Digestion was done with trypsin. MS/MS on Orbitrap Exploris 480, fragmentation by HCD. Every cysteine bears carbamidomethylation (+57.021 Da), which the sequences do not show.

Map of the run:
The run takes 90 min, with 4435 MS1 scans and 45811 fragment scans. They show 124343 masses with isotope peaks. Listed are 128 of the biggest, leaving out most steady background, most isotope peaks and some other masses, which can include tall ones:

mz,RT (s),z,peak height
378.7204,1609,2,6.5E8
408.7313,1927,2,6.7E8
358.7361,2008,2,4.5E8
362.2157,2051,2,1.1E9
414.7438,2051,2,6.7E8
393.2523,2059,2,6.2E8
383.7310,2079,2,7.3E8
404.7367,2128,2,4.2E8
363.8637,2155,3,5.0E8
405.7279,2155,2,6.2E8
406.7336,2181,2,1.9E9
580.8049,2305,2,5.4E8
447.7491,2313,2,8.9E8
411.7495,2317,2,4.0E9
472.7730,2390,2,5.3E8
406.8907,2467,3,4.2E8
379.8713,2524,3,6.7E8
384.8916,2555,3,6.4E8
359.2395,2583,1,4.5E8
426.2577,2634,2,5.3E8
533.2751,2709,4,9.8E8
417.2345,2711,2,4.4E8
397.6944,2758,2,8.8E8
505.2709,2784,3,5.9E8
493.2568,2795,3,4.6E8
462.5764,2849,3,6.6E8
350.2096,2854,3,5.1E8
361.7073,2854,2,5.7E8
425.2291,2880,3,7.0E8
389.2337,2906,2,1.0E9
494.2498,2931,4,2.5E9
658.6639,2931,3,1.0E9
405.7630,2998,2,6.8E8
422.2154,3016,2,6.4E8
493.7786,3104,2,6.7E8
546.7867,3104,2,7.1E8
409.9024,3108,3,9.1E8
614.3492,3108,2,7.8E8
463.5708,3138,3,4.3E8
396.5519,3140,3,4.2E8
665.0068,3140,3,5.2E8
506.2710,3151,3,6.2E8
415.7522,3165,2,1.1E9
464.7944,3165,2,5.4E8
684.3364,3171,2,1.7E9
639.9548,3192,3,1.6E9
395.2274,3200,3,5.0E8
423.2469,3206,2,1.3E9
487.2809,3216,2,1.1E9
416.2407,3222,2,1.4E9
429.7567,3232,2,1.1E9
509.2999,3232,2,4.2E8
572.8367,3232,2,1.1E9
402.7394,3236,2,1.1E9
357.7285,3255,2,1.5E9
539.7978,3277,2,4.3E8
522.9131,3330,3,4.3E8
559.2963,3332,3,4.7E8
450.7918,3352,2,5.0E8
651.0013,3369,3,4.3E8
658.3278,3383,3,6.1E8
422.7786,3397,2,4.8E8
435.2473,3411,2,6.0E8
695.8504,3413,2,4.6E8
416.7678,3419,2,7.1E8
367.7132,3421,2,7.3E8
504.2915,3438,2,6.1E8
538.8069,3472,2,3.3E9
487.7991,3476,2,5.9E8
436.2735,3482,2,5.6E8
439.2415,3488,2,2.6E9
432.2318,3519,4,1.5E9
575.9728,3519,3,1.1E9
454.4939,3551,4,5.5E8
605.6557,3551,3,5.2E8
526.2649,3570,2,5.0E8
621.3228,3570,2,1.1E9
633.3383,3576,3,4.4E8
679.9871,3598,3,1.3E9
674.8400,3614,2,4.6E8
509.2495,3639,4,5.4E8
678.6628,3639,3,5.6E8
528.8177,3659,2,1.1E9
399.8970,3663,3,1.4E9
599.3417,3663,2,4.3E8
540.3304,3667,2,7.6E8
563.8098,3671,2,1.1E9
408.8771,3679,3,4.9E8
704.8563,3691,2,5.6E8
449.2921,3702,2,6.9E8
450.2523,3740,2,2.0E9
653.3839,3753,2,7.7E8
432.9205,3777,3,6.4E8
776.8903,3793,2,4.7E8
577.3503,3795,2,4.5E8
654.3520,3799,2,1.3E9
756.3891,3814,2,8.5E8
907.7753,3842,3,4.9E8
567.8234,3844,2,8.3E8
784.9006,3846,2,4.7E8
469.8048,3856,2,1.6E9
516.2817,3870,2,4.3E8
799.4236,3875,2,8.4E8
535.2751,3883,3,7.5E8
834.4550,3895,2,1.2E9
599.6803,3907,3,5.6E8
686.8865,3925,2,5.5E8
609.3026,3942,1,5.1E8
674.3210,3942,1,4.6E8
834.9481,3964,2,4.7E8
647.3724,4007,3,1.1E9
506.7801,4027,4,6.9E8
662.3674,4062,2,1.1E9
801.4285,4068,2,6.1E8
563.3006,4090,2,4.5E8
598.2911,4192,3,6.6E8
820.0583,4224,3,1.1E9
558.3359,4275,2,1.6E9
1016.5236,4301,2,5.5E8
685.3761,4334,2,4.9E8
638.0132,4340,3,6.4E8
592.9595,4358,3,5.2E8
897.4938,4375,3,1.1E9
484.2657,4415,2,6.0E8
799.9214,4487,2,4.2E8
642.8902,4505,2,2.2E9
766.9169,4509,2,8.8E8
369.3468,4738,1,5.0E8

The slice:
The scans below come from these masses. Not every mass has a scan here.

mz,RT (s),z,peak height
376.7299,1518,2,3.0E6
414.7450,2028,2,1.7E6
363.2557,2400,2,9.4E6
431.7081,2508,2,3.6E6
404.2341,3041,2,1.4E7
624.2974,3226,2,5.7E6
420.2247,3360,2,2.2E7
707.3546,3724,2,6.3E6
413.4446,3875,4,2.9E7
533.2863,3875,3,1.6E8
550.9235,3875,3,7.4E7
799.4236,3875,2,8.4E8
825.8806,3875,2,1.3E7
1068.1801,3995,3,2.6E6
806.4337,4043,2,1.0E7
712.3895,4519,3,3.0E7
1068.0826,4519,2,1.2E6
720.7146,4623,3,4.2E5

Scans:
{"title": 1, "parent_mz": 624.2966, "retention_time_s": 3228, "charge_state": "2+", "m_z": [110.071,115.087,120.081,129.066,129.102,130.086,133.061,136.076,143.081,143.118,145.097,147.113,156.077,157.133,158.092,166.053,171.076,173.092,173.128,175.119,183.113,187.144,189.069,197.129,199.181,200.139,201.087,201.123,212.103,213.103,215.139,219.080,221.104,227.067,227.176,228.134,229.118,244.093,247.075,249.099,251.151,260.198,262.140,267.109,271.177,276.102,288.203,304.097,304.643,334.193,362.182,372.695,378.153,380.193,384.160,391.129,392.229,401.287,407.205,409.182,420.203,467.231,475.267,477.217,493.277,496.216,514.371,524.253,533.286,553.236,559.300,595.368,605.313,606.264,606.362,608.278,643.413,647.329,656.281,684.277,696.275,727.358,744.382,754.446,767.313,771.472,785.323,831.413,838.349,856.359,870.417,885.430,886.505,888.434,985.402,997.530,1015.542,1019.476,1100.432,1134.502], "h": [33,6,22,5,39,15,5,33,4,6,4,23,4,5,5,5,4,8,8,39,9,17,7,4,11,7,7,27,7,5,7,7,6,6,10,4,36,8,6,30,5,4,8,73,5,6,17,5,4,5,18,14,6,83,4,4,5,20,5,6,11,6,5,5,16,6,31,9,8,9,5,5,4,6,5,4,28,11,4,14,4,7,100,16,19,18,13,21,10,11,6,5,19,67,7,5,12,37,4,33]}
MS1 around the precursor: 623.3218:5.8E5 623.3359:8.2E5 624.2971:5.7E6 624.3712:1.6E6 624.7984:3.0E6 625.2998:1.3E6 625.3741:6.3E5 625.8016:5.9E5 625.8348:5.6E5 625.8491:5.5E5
Sequence: IDMGSPNINMR (prob. 0.99)
Fragment ions: 158.092 y(1)-NH3, 175.119 y(1), 201.123 a(2), 229.118 b(2), 276.102 internal MGS, 304.097 internal DMG, 372.695 y(6)++, 391.129 internal DMGS, 407.205 y(7)-H2O++, 420.203 y(3), 533.286 y(4), 647.329 y(5), 727.358 y(6)-NH3, 744.382 y(6), 831.413 y(7), 870.417 y(8)-H2O, 888.434 y(8), 1019.476 y(9), 1134.502 y(10)
Another precursor seems to contribute: AAEHSGMTAEDQELLLR, charge 3, m/z 624.30; its peaks: 143.081 b(2), 288.203 y(2), 401.287 y(3), 409.182 b(4), 496.216 b(5), 514.371 y(4), 553.236 b(6), 643.413 y(5), 684.277 b(7), 771.472 y(6), 785.323 b(8), 856.359 b(9), 985.402 b(10), 1015.542 y(8), 1100.432 b(11)

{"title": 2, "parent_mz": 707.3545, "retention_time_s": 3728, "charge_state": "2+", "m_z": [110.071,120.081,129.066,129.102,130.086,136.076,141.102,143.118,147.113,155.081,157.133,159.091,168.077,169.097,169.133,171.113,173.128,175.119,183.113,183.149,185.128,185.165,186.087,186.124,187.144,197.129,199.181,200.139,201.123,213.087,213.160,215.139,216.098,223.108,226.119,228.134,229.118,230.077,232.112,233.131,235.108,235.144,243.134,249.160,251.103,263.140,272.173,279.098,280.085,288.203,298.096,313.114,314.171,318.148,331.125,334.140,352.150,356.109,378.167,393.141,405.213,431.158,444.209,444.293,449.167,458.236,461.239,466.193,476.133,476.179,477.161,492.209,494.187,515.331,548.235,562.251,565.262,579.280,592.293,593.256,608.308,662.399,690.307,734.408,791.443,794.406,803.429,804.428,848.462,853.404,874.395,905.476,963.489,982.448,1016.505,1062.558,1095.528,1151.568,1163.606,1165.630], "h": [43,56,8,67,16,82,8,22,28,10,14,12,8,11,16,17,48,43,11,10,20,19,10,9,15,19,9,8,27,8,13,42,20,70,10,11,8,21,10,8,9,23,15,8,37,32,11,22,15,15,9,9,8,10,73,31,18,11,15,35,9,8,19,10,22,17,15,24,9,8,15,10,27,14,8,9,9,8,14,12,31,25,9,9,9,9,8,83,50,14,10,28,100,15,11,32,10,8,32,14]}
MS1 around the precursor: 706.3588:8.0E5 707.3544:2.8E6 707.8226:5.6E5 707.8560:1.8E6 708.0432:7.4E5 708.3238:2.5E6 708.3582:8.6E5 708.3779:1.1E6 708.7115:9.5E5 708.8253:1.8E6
Sequence: SYTVDGEFAGLVR (prob. 0.99)
Fragment ions: 120.081 Imm-F, 136.076 Imm-Y, 175.119 y(1), 223.108 a(2), 251.103 b(2), 334.140 b(3)-H2O, 352.150 b(3), 444.293 y(4), 449.167 internal DGEF, 515.331 y(5), 548.235 b(5)-H2O, 662.399 y(6), 791.443 y(7), 848.462 y(8), 963.489 y(9), 1062.558 y(10), 1163.606 y(11)

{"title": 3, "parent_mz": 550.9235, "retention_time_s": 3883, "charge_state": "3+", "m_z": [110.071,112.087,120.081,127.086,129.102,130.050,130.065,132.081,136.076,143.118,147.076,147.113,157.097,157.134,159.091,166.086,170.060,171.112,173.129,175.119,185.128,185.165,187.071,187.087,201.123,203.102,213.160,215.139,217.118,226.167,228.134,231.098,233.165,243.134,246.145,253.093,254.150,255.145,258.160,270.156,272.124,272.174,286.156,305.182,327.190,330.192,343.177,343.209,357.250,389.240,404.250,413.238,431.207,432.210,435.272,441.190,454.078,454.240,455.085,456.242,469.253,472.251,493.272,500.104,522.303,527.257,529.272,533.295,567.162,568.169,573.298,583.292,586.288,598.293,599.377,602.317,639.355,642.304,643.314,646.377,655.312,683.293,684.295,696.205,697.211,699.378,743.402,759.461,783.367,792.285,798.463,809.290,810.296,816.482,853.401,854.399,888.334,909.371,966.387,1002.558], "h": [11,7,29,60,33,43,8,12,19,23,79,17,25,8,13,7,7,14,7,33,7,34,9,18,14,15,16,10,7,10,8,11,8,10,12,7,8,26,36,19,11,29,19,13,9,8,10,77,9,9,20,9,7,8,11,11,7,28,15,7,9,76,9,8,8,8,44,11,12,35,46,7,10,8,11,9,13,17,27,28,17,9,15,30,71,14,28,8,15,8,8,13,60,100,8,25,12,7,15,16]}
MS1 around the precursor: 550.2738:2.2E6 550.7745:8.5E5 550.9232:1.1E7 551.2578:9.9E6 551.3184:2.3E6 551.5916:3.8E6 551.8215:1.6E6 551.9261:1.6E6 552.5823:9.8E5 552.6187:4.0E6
Sequence: VGDEIEIVGLTEAPR plus an iron(III) ion in place of three protons (+52.911 Da), site not determined (prob. 0.90)
Fragment ions: 112.087 Imm-R-NH3, 129.102 a(2), 157.097 b(2), 175.119 y(1), 255.145 y(2)-NH3, 272.124 b(3), 272.174 y(2), 343.209 y(3), 454.078 b(4), 454.240 y(4)-H2O, 472.251 y(4), 567.162 b(5), 573.298 y(5), 696.205 b(6), 743.402 y(7), 809.290 b(7)

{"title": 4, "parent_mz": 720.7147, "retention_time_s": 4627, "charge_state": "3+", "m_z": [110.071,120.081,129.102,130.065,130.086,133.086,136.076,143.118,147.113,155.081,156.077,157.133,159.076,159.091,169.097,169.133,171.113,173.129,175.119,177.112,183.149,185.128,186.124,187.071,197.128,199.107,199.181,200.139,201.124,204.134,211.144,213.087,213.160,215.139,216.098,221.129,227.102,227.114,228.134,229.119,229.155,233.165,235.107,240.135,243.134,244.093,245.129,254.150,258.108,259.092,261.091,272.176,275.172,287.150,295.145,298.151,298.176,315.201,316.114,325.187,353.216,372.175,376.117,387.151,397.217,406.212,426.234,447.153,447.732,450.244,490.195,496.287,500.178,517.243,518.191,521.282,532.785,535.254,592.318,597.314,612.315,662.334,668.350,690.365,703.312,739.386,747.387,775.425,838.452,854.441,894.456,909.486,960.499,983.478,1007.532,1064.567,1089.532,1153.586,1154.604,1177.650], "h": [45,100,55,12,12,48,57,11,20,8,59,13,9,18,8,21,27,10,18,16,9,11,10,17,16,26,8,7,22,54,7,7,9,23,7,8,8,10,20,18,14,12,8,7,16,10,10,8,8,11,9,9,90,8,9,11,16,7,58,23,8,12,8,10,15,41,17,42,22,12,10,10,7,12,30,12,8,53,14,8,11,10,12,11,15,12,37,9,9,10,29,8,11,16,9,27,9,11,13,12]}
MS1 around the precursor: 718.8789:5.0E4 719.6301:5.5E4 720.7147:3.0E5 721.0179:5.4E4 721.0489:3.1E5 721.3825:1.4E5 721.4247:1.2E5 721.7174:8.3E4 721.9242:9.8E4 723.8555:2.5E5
Sequence: TPVQWLEELGLFGGHVVAAH (prob. 0.99)
Fragment ions: 110.071 Imm-H, 120.081 Imm-F, 156.077 y(1), 159.091 Imm-W, 171.113 a(2), 199.107 b(2), 227.114 y(2), 298.151 y(3), 298.176 b(3), 325.187 internal PVQ, 372.175 internal LEE, 397.217 y(4), 426.234 b(4), 447.732 y(9)++, 496.287 y(5), 532.785 y(11)++, 612.315 b(5), 690.365 y(7), 747.387 y(8), 854.441 b(7), 894.456 y(9), 983.478 b(8), 1007.532 y(10), 1064.567 y(11), 1153.586 b(10), 1177.650 y(12)

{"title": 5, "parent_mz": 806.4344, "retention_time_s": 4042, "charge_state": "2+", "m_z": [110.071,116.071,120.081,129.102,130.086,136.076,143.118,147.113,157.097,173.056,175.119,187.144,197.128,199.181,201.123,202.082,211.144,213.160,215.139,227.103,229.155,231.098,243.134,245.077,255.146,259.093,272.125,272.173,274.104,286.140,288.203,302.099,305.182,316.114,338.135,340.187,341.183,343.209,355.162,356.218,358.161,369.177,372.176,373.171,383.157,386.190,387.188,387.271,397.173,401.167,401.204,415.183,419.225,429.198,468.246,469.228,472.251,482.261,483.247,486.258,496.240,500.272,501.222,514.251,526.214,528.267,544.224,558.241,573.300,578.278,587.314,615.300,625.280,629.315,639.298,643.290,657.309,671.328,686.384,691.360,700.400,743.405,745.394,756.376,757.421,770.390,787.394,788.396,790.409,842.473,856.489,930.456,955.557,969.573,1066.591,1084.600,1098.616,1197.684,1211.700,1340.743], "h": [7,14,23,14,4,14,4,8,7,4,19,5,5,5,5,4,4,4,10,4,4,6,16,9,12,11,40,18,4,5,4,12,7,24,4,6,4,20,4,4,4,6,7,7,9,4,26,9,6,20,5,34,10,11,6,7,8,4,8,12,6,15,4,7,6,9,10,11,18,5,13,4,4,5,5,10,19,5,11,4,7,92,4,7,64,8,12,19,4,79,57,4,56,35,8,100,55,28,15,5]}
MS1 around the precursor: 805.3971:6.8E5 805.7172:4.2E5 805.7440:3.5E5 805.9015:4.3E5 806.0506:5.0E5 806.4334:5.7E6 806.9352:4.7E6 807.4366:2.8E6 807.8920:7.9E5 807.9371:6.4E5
Against scan 3, this peptide measures about 38.89 Da lighter. The peaks in common include scan 3's b(2), b(3), y(1), y(2), y(3), y(4), y(5) and y(7). Moved by the same mass: that scan's b(4) to 415.183, b(5) to 528.267, b(6) to 657.309, b(7) to 770.390.
Sequence: VGDE(me)IEIVGLTEAPR (prob. 0.65); VGDEIE(me)IVGLTEAPR (prob. 0.20); none of these (prob. 0.15)
Localization is not certain.
Fragment ions (first sequence): 129.102 a(2), 157.097 b(2), 173.056 internal GD, 175.119 y(1), 187.144 internal LT-CO, 197.128 internal LT-H2O, 213.160 internal IV, 215.139 internal LT, 231.098 internal TE, 243.134 internal IE, 255.146 y(2)-NH3, 259.093 internal DE(me), 272.125 b(3), 272.173 y(2), 316.114 internal GDE(me), 343.209 y(3), 356.218 internal IEI, 372.176 internal DE(me)I, 386.190 internal E(me)IE, 387.188 a(4), 397.173 b(4)-H2O, 401.204 internal GLTE, 415.183 b(4), 429.198 internal GDE(me)I, 472.251 y(4), 500.272 a(5), 501.222 internal DE(me)IE, 528.267 b(5), 573.300 y(5), 629.315 a(6), 639.298 b(6)-H2O, 657.309 b(6), 686.384 y(6), 743.405 y(7), 770.390 b(7), 842.473 y(8), 955.557 y(9), 1066.591 y(10)-H2O, 1084.600 y(10), 1197.684 y(11), 1340.743 y(12)

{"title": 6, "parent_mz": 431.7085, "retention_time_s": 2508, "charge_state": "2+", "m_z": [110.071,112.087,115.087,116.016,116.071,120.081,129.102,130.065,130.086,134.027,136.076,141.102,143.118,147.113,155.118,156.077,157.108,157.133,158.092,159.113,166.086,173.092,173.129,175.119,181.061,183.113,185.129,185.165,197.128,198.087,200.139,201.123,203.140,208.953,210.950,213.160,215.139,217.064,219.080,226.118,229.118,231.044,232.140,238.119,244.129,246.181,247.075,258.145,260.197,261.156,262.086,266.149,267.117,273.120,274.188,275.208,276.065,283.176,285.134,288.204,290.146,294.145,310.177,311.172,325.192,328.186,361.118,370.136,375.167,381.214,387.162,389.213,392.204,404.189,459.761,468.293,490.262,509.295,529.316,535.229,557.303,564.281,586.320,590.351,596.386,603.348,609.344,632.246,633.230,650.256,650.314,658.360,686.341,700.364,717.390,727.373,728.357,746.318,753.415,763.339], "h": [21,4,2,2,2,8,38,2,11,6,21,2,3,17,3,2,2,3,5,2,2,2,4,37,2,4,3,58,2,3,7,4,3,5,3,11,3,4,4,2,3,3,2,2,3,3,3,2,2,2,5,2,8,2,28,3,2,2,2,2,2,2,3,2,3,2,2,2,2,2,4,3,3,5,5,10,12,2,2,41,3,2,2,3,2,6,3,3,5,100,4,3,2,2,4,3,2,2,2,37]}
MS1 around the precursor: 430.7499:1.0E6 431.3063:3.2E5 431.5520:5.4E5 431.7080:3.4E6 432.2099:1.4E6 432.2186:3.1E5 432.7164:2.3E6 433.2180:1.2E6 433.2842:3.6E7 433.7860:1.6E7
Sequence: VLDMNDR (prob. 0.99)
Fragment ions: 112.087 Imm-R-NH3, 157.108 y(1)-H2O, 158.092 y(1)-NH3, 175.119 y(1), 185.165 a(2), 201.123 internal LD-CO, 213.160 b(2), 219.080 internal DM-CO, 229.118 internal LD, 247.075 internal DM, 273.120 y(2)-NH3, 290.146 y(2), 310.177 b(3)-H2O, 328.186 b(3), 361.118 internal DMN, 387.162 y(3)-NH3, 404.189 y(3), 535.229 y(4), 632.246 y(5)-H2O, 633.230 y(5)-NH3, 650.256 y(5), 746.318 y(6)-NH3, 763.339 y(6)

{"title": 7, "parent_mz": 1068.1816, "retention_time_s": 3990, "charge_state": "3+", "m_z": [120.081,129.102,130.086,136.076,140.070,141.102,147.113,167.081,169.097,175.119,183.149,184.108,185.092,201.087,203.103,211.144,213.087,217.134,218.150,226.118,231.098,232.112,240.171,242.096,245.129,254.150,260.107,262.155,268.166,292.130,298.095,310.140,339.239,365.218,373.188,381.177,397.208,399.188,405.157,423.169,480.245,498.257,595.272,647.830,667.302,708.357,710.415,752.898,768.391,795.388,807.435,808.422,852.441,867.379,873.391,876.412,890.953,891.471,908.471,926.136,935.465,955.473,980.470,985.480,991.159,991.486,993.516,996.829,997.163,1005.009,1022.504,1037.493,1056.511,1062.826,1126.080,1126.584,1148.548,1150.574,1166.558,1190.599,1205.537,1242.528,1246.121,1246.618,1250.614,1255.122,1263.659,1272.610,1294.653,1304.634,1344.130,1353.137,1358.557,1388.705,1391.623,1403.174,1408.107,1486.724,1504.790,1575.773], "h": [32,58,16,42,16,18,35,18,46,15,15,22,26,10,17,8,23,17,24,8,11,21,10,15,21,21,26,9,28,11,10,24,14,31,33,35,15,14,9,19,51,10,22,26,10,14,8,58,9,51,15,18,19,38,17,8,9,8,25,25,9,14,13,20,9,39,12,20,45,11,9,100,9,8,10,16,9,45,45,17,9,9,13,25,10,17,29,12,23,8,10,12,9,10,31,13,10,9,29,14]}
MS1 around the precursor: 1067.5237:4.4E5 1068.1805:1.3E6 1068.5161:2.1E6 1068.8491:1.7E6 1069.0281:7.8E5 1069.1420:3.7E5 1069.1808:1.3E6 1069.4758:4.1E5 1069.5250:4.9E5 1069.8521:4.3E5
Sequence: no confident match

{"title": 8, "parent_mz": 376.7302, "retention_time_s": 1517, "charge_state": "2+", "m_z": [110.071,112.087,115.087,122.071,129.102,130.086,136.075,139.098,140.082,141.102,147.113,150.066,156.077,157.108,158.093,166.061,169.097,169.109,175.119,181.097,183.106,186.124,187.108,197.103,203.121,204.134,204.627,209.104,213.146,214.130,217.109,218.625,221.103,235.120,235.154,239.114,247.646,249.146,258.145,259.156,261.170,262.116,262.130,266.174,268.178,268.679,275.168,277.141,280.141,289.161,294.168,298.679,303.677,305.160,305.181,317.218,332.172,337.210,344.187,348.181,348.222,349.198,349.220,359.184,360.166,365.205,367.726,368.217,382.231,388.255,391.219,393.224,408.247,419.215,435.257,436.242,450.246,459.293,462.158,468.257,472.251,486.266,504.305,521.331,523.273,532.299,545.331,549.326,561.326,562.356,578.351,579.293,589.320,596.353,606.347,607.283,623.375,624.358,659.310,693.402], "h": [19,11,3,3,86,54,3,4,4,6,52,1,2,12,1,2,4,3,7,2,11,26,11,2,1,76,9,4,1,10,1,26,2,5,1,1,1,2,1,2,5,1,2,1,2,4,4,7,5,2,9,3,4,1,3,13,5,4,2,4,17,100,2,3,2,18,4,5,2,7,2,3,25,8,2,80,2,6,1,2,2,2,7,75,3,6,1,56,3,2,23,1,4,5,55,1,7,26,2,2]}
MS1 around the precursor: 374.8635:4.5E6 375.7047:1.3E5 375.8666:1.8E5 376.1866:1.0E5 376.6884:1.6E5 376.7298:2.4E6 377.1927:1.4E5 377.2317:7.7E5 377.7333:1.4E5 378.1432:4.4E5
Sequence: RHAAIGK (prob. 0.50); RHAALGK (prob. 0.50)
The sequence fits with Ile and with Leu.
Fragment ions (first sequence): 110.071 Imm-H, 112.087 Imm-R-NH3, 129.102 y(1)-H2O, 130.086 y(1)-NH3, 147.113 y(1), 186.124 y(2)-H2O, 187.108 y(2)-NH3, 204.134 y(2), 209.104 internal HA, 218.625 b(4)++, 266.174 a(2), 275.168 b(5)++, 277.141 b(2)-NH3, 280.141 internal HAA, 294.168 b(2), 298.679 y(6)++, 303.677 b(6)++, 317.218 y(3), 337.210 a(3), 348.181 b(3)-NH3, 365.205 b(3), 367.726 prec-H2O++, 368.217 prec-NH3++, 388.255 y(4), 393.224 internal HAAI, 408.247 a(4), 419.215 b(4)-NH3, 436.242 b(4), 459.293 y(5), 521.331 a(5), 532.299 b(5)-NH3, 549.326 b(5), 578.351 a(6), 589.320 b(6)-NH3, 596.353 y(6), 606.347 b(6)

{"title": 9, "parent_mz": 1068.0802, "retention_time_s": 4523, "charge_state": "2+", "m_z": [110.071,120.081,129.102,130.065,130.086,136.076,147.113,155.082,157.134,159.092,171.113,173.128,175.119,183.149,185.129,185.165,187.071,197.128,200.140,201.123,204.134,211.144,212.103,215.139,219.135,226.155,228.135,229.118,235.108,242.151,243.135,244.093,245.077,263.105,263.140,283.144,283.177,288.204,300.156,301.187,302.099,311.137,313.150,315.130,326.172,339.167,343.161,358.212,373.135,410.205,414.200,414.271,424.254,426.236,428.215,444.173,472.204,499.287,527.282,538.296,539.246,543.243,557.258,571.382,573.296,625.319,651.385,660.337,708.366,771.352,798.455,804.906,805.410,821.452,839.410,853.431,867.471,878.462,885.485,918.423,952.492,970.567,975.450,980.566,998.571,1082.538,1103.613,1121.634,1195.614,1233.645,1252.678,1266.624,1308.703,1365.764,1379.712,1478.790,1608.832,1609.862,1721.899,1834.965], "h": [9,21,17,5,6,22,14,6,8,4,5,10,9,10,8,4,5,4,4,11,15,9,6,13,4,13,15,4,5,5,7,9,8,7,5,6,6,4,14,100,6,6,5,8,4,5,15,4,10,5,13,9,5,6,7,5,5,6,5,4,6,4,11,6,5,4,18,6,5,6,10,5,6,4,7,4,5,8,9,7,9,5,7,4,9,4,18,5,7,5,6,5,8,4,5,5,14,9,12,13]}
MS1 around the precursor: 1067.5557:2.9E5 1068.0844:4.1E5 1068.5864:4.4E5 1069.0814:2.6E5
Sequence: VQDAIGSVLMHDLTQIIPGK (prob. 0.99)
Fragment ions: 110.071 Imm-H, 129.102 y(1)-H2O, 130.086 y(1)-NH3, 147.113 y(1), 200.140 a(2), 204.134 y(2), 228.135 b(2), 242.151 internal AIG, 283.177 y(3)-H2O, 300.156 internal DAI, 301.187 y(3), 315.130 internal QDA, 343.161 b(3), 414.200 b(4), 414.271 y(4), 428.215 internal QDAI, 499.287 a(5), 527.282 b(5), 804.906 b(15)++, 805.410 b(15)++ iso1, 1103.613 y(10)-H2O, 1121.634 y(10), 1252.678 y(11), 1266.624 b(12), 1365.764 y(12), 1379.712 b(13), 1608.832 b(15), 1721.899 b(16), 1834.965 b(17)

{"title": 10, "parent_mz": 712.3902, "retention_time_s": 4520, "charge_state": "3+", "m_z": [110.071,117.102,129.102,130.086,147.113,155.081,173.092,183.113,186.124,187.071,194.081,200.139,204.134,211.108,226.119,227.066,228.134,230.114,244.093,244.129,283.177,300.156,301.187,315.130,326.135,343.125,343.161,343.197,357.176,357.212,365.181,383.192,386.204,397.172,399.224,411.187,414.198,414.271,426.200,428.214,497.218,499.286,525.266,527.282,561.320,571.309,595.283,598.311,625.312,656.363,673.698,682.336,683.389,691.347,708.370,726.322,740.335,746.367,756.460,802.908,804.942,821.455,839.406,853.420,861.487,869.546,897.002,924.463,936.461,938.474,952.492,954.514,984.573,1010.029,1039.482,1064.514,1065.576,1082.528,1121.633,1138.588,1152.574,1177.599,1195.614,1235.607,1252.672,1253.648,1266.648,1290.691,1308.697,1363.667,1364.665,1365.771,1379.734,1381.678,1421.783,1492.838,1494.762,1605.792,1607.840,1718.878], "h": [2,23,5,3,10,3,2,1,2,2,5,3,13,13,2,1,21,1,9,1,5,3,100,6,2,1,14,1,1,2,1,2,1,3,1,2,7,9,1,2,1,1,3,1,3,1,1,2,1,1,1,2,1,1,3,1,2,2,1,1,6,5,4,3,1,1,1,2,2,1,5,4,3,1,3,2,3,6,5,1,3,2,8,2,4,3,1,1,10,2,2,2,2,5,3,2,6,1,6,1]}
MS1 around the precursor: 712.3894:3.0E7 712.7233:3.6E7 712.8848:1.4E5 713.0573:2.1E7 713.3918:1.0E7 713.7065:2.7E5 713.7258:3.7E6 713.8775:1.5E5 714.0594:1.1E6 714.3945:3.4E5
The same neutral mass as scan 9, in a different charge state and at about the same time. Shared peaks include scan 9's b(4), b(5), y(1), y(2), y(3), y(4), y(10) and y(11).
Sequence: VQDAIGSVLMHDLTQIIPGK (prob. 0.99)
Fragment ions: 110.071 Imm-H, 129.102 y(1)-H2O, 130.086 y(1)-NH3, 147.113 y(1), 155.081 internal PG, 186.124 y(2)-H2O, 187.071 internal DA, 200.139 a(2), 204.134 y(2), 211.108 b(2)-NH3, 226.119 internal GSV-H2O, 228.134 b(2), 230.114 internal TQ, 244.093 internal QD, 244.129 internal GSV, 283.177 y(3)-H2O, 300.156 internal DAI, 301.187 y(3), 315.130 internal QDA, 326.135 b(3)-NH3, 343.161 b(3), 343.197 internal LTQ, 357.176 internal DAIG, 357.212 internal IGSV, 386.204 a(4), 397.172 b(4)-NH3, 414.198 b(4), 414.271 y(4), 428.214 internal QDAI, 497.218 internal LMHD, 499.286 a(5), 527.282 b(5), 561.320 y(10)++, 683.389 y(12)++, 756.460 y(7), 804.942 y(15)++, 861.487 y(16)++, 869.546 y(8), 897.002 y(17)++, 954.514 y(18)++, 984.573 y(9), 1010.029 y(19)-NH3++, 1121.633 y(10), 1252.672 y(11)

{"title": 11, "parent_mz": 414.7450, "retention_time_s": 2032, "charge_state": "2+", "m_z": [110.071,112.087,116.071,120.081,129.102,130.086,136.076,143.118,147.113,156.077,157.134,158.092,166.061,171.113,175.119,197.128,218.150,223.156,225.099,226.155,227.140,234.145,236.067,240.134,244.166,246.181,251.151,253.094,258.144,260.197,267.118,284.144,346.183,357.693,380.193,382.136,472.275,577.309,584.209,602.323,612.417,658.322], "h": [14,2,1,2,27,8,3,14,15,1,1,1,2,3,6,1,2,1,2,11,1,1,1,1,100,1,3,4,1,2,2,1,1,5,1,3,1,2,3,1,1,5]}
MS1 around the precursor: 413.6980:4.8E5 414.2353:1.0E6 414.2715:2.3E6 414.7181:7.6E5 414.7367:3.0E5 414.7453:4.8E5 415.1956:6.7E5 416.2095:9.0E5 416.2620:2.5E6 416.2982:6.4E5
Sequence: KVEPDLK (prob. 0.85); none of these (prob. 0.15)
Fragment ions: 129.102 y(1)-H2O, 130.086 y(1)-NH3, 147.113 y(1), 260.197 y(2), 472.275 y(4)

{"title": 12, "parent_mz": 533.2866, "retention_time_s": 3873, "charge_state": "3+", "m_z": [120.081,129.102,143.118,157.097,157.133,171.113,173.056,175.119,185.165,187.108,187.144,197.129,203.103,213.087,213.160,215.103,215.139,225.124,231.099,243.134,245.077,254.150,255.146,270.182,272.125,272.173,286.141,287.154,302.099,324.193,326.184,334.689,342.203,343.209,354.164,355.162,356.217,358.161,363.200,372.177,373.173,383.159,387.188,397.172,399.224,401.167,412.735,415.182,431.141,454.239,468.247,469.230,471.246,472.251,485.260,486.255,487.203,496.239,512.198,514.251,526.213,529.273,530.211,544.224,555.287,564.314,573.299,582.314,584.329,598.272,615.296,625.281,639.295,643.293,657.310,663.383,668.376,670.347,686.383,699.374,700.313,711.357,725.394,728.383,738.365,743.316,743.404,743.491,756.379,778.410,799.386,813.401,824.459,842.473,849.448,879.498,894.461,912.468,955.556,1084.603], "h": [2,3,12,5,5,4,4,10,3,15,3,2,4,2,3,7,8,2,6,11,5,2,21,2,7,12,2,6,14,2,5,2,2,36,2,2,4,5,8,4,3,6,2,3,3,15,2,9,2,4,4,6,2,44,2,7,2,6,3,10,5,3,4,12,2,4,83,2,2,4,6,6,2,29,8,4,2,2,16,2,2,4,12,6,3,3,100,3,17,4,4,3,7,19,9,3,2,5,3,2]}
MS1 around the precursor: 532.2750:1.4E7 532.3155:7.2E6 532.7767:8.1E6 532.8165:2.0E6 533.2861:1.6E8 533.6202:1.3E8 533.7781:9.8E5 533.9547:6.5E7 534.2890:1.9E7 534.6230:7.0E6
Compared with scan 3, this peptide measures about 52.91 Da lighter. Shared peaks include that scan's b(2), b(3), y(1), y(2), y(3), y(4), y(5) and y(7). Moved by the same mass: scan 3's b(4) to 401.167, b(5) to 514.251, b(6) to 643.293, b(7) to 756.379.
Sequence: VGDEIEIVGLTEAPR (prob. 0.99)
Fragment ions: 129.102 a(2), 143.118 internal GL-CO, 157.097 b(2), 171.113 internal GL, 173.056 internal GD, 175.119 y(1), 185.165 internal IV-CO, 187.144 internal LT-CO, 197.129 internal LT-H2O, 203.103 internal TE-CO, 213.087 internal TE-H2O, 213.160 internal IV, 215.139 internal LT, 225.124 internal EI-H2O, 231.099 internal TE, 243.134 internal EI, 245.077 internal DE, 255.146 y(2)-NH3, 270.182 internal IVG, 272.125 b(3), 272.173 y(2), 287.154 y(5)++, 302.099 internal GDE, 324.193 internal EIV-H2O, 326.184 y(3)-NH3, 334.689 y(6)-H2O++, 342.203 internal EIV, 343.209 y(3), 354.164 internal EIE-H2O, 356.217 internal IEI, 358.161 internal DEI, 363.200 y(7)-H2O++, 372.177 internal EIE, 373.173 a(4), 383.159 b(4)-H2O, 399.224 internal EIVG, 401.167 b(4), 412.735 y(8)-H2O++, 415.182 internal GDEI, 454.239 y(4)-H2O, 472.251 y(4), 485.260 internal EIEI, 486.255 a(5), 487.203 internal DEIE, 496.239 b(5)-H2O, 514.251 b(5), 555.287 y(5)-H2O, 573.299 y(5), 615.296 a(6), 625.281 b(6)-H2O, 643.293 b(6), 668.376 y(6)-H2O, 686.383 y(6), 725.394 y(7)-H2O, 728.383 a(7), 738.365 b(7)-H2O, 743.404 y(7), 756.379 b(7), 824.459 y(8)-H2O, 842.473 y(8), 894.461 b(9)-H2O, 912.468 b(9), 955.556 y(9), 1084.603 y(10)
Another precursor seems to contribute: DVADVFEIR, charge 2, m/z 532.28; its peaks: 215.103 b(2), 286.141 b(3), 564.314 y(4), 663.383 y(5), 778.410 y(6), 849.448 y(7)

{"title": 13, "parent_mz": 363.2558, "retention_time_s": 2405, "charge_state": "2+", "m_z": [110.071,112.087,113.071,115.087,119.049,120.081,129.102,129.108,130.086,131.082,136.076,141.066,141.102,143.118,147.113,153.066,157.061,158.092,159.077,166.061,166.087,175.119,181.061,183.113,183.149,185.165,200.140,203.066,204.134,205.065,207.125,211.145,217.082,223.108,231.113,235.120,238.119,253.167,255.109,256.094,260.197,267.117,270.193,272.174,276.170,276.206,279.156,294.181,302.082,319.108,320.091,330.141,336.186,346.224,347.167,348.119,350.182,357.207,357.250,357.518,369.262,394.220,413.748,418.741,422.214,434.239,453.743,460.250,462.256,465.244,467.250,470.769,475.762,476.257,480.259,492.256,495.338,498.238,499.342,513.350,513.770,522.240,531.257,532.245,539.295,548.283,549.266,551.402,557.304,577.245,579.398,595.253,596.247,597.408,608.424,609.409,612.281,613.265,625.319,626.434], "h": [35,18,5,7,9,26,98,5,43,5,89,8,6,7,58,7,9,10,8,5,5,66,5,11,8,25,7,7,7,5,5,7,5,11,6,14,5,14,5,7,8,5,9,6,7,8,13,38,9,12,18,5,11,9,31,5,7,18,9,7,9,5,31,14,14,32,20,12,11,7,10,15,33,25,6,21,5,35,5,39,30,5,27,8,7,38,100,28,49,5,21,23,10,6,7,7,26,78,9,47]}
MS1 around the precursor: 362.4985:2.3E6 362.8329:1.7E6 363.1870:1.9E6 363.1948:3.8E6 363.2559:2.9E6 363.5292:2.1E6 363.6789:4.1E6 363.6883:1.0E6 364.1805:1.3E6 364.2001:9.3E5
Sequence: no peptide assigned

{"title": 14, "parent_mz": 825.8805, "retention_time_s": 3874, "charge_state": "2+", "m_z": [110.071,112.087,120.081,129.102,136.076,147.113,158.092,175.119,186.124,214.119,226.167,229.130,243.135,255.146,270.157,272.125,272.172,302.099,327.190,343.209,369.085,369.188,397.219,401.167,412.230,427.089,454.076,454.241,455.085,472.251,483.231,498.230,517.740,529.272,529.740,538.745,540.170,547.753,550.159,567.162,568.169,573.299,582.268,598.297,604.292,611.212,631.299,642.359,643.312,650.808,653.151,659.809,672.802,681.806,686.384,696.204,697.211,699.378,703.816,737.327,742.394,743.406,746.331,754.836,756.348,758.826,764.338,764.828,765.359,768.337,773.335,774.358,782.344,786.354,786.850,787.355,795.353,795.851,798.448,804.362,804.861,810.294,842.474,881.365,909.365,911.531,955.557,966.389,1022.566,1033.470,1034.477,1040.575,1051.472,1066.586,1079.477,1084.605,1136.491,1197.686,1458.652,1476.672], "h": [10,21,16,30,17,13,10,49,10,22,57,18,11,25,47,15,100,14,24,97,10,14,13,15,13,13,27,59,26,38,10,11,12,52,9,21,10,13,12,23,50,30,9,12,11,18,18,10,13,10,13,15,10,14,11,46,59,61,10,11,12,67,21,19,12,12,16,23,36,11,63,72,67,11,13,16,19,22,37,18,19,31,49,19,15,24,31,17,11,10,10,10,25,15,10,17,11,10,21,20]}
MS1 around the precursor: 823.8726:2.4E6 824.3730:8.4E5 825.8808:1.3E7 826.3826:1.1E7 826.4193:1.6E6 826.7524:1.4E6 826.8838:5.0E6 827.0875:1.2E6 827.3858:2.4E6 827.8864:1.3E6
Same neutral mass as scan 3, in a different charge state and at about the same time. Recurring here: that scan's b(5), b(6), y(1), y(2), y(3), y(4), y(5) and y(7).
Sequence: VGDEIEIVGLTEAPR with an iron(III) ion in place of three protons (+52.911 Da); the site is not settled (prob. 0.90)
Fragment ions: 112.087 Imm-R-NH3, 129.102 a(2), 158.092 y(1)-NH3, 175.119 y(1), 255.146 y(2)-NH3, 272.125 b(3), 272.172 y(2), 343.209 y(3), 454.076 b(4), 454.241 y(4)-H2O, 472.251 y(4), 567.162 b(5), 573.299 y(5), 681.806 y(12)-NH3++, 686.384 y(6), 696.204 b(6), 743.406 y(7), 842.474 y(8), 955.557 y(9), 1066.586 y(10)-H2O, 1084.605 y(10), 1197.686 y(11)

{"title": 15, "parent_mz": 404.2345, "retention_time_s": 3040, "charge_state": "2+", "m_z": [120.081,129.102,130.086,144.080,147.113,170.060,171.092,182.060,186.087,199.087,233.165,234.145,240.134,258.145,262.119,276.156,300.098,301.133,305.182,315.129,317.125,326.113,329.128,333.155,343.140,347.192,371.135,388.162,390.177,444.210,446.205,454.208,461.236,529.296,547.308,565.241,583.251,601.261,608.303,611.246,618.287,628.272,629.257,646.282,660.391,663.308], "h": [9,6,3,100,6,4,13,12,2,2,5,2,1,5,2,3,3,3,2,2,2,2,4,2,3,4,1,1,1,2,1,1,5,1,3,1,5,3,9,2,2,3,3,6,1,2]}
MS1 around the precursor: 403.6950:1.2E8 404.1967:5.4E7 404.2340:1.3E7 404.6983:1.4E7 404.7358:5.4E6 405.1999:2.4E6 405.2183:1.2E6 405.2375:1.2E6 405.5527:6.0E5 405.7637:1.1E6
Sequence: FIELASK (prob. 0.85); none of these (prob. 0.15)
Fragment ions: 120.081 Imm-F, 129.102 y(1)-H2O, 130.086 y(1)-NH3, 147.113 y(1), 233.165 a(2), 234.145 y(2), 305.182 y(3), 529.296 y(5)-H2O, 547.308 y(5), 660.391 y(6)

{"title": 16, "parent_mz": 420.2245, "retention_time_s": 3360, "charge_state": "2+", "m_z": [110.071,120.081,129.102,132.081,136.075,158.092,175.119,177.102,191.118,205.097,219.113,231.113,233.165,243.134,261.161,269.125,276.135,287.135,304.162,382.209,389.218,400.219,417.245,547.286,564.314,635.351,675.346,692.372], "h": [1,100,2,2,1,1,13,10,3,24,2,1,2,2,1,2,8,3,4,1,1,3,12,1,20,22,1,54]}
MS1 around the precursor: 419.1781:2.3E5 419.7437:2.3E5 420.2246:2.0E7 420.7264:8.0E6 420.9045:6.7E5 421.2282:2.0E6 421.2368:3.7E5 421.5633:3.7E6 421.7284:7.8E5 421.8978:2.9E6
Sequence: FGAFLER (prob. 0.99)
Fragment ions: 120.081 Imm-F, 158.092 y(1)-NH3, 175.119 y(1), 177.102 a(2), 191.118 internal AF-CO, 205.097 b(2), 219.113 internal AF, 233.165 internal FL-CO, 243.134 internal LE, 261.161 internal FL, 276.135 b(3), 287.135 y(2)-NH3, 304.162 y(2), 389.218 internal GAFL, 400.219 y(3)-NH3, 417.245 y(3), 547.286 y(4)-NH3, 564.314 y(4), 635.351 y(5), 675.346 y(6)-NH3, 692.372 y(6)

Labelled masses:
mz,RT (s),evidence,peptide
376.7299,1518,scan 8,RHAAIGK (I or L uncertain)
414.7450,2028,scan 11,KVEPDLK
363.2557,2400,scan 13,unknown
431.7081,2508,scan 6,VLDMNDR
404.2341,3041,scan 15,FIELASK
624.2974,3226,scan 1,IDMGSPNINMR
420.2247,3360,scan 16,FGAFLER
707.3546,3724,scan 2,SYTVDGEFAGLVR
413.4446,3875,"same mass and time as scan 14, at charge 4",VGDEIEIVGLTEAPR + an iron(III) ion in place of three protons (+52.911 Da) (site open)
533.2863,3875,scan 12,VGDEIEIVGLTEAPR
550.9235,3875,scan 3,VGDEIEIVGLTEAPR with an iron(III) ion in place of three protons (+52.911 Da) (unlocalised)
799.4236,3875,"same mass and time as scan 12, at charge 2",VGDEIEIVGLTEAPR
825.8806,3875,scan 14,VGDEIEIVGLTEAPR + an iron(III) ion in place of three protons (+52.911 Da) (site open)
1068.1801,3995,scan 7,unknown
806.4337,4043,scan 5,VGDE(me)IEIVGLTEAPR (site uncertain)
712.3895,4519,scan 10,VQDAIGSVLMHDLTQIIPGK
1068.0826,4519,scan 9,VQDAIGSVLMHDLTQIIPGK
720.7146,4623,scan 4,TPVQWLEELGLFGGHVVAAH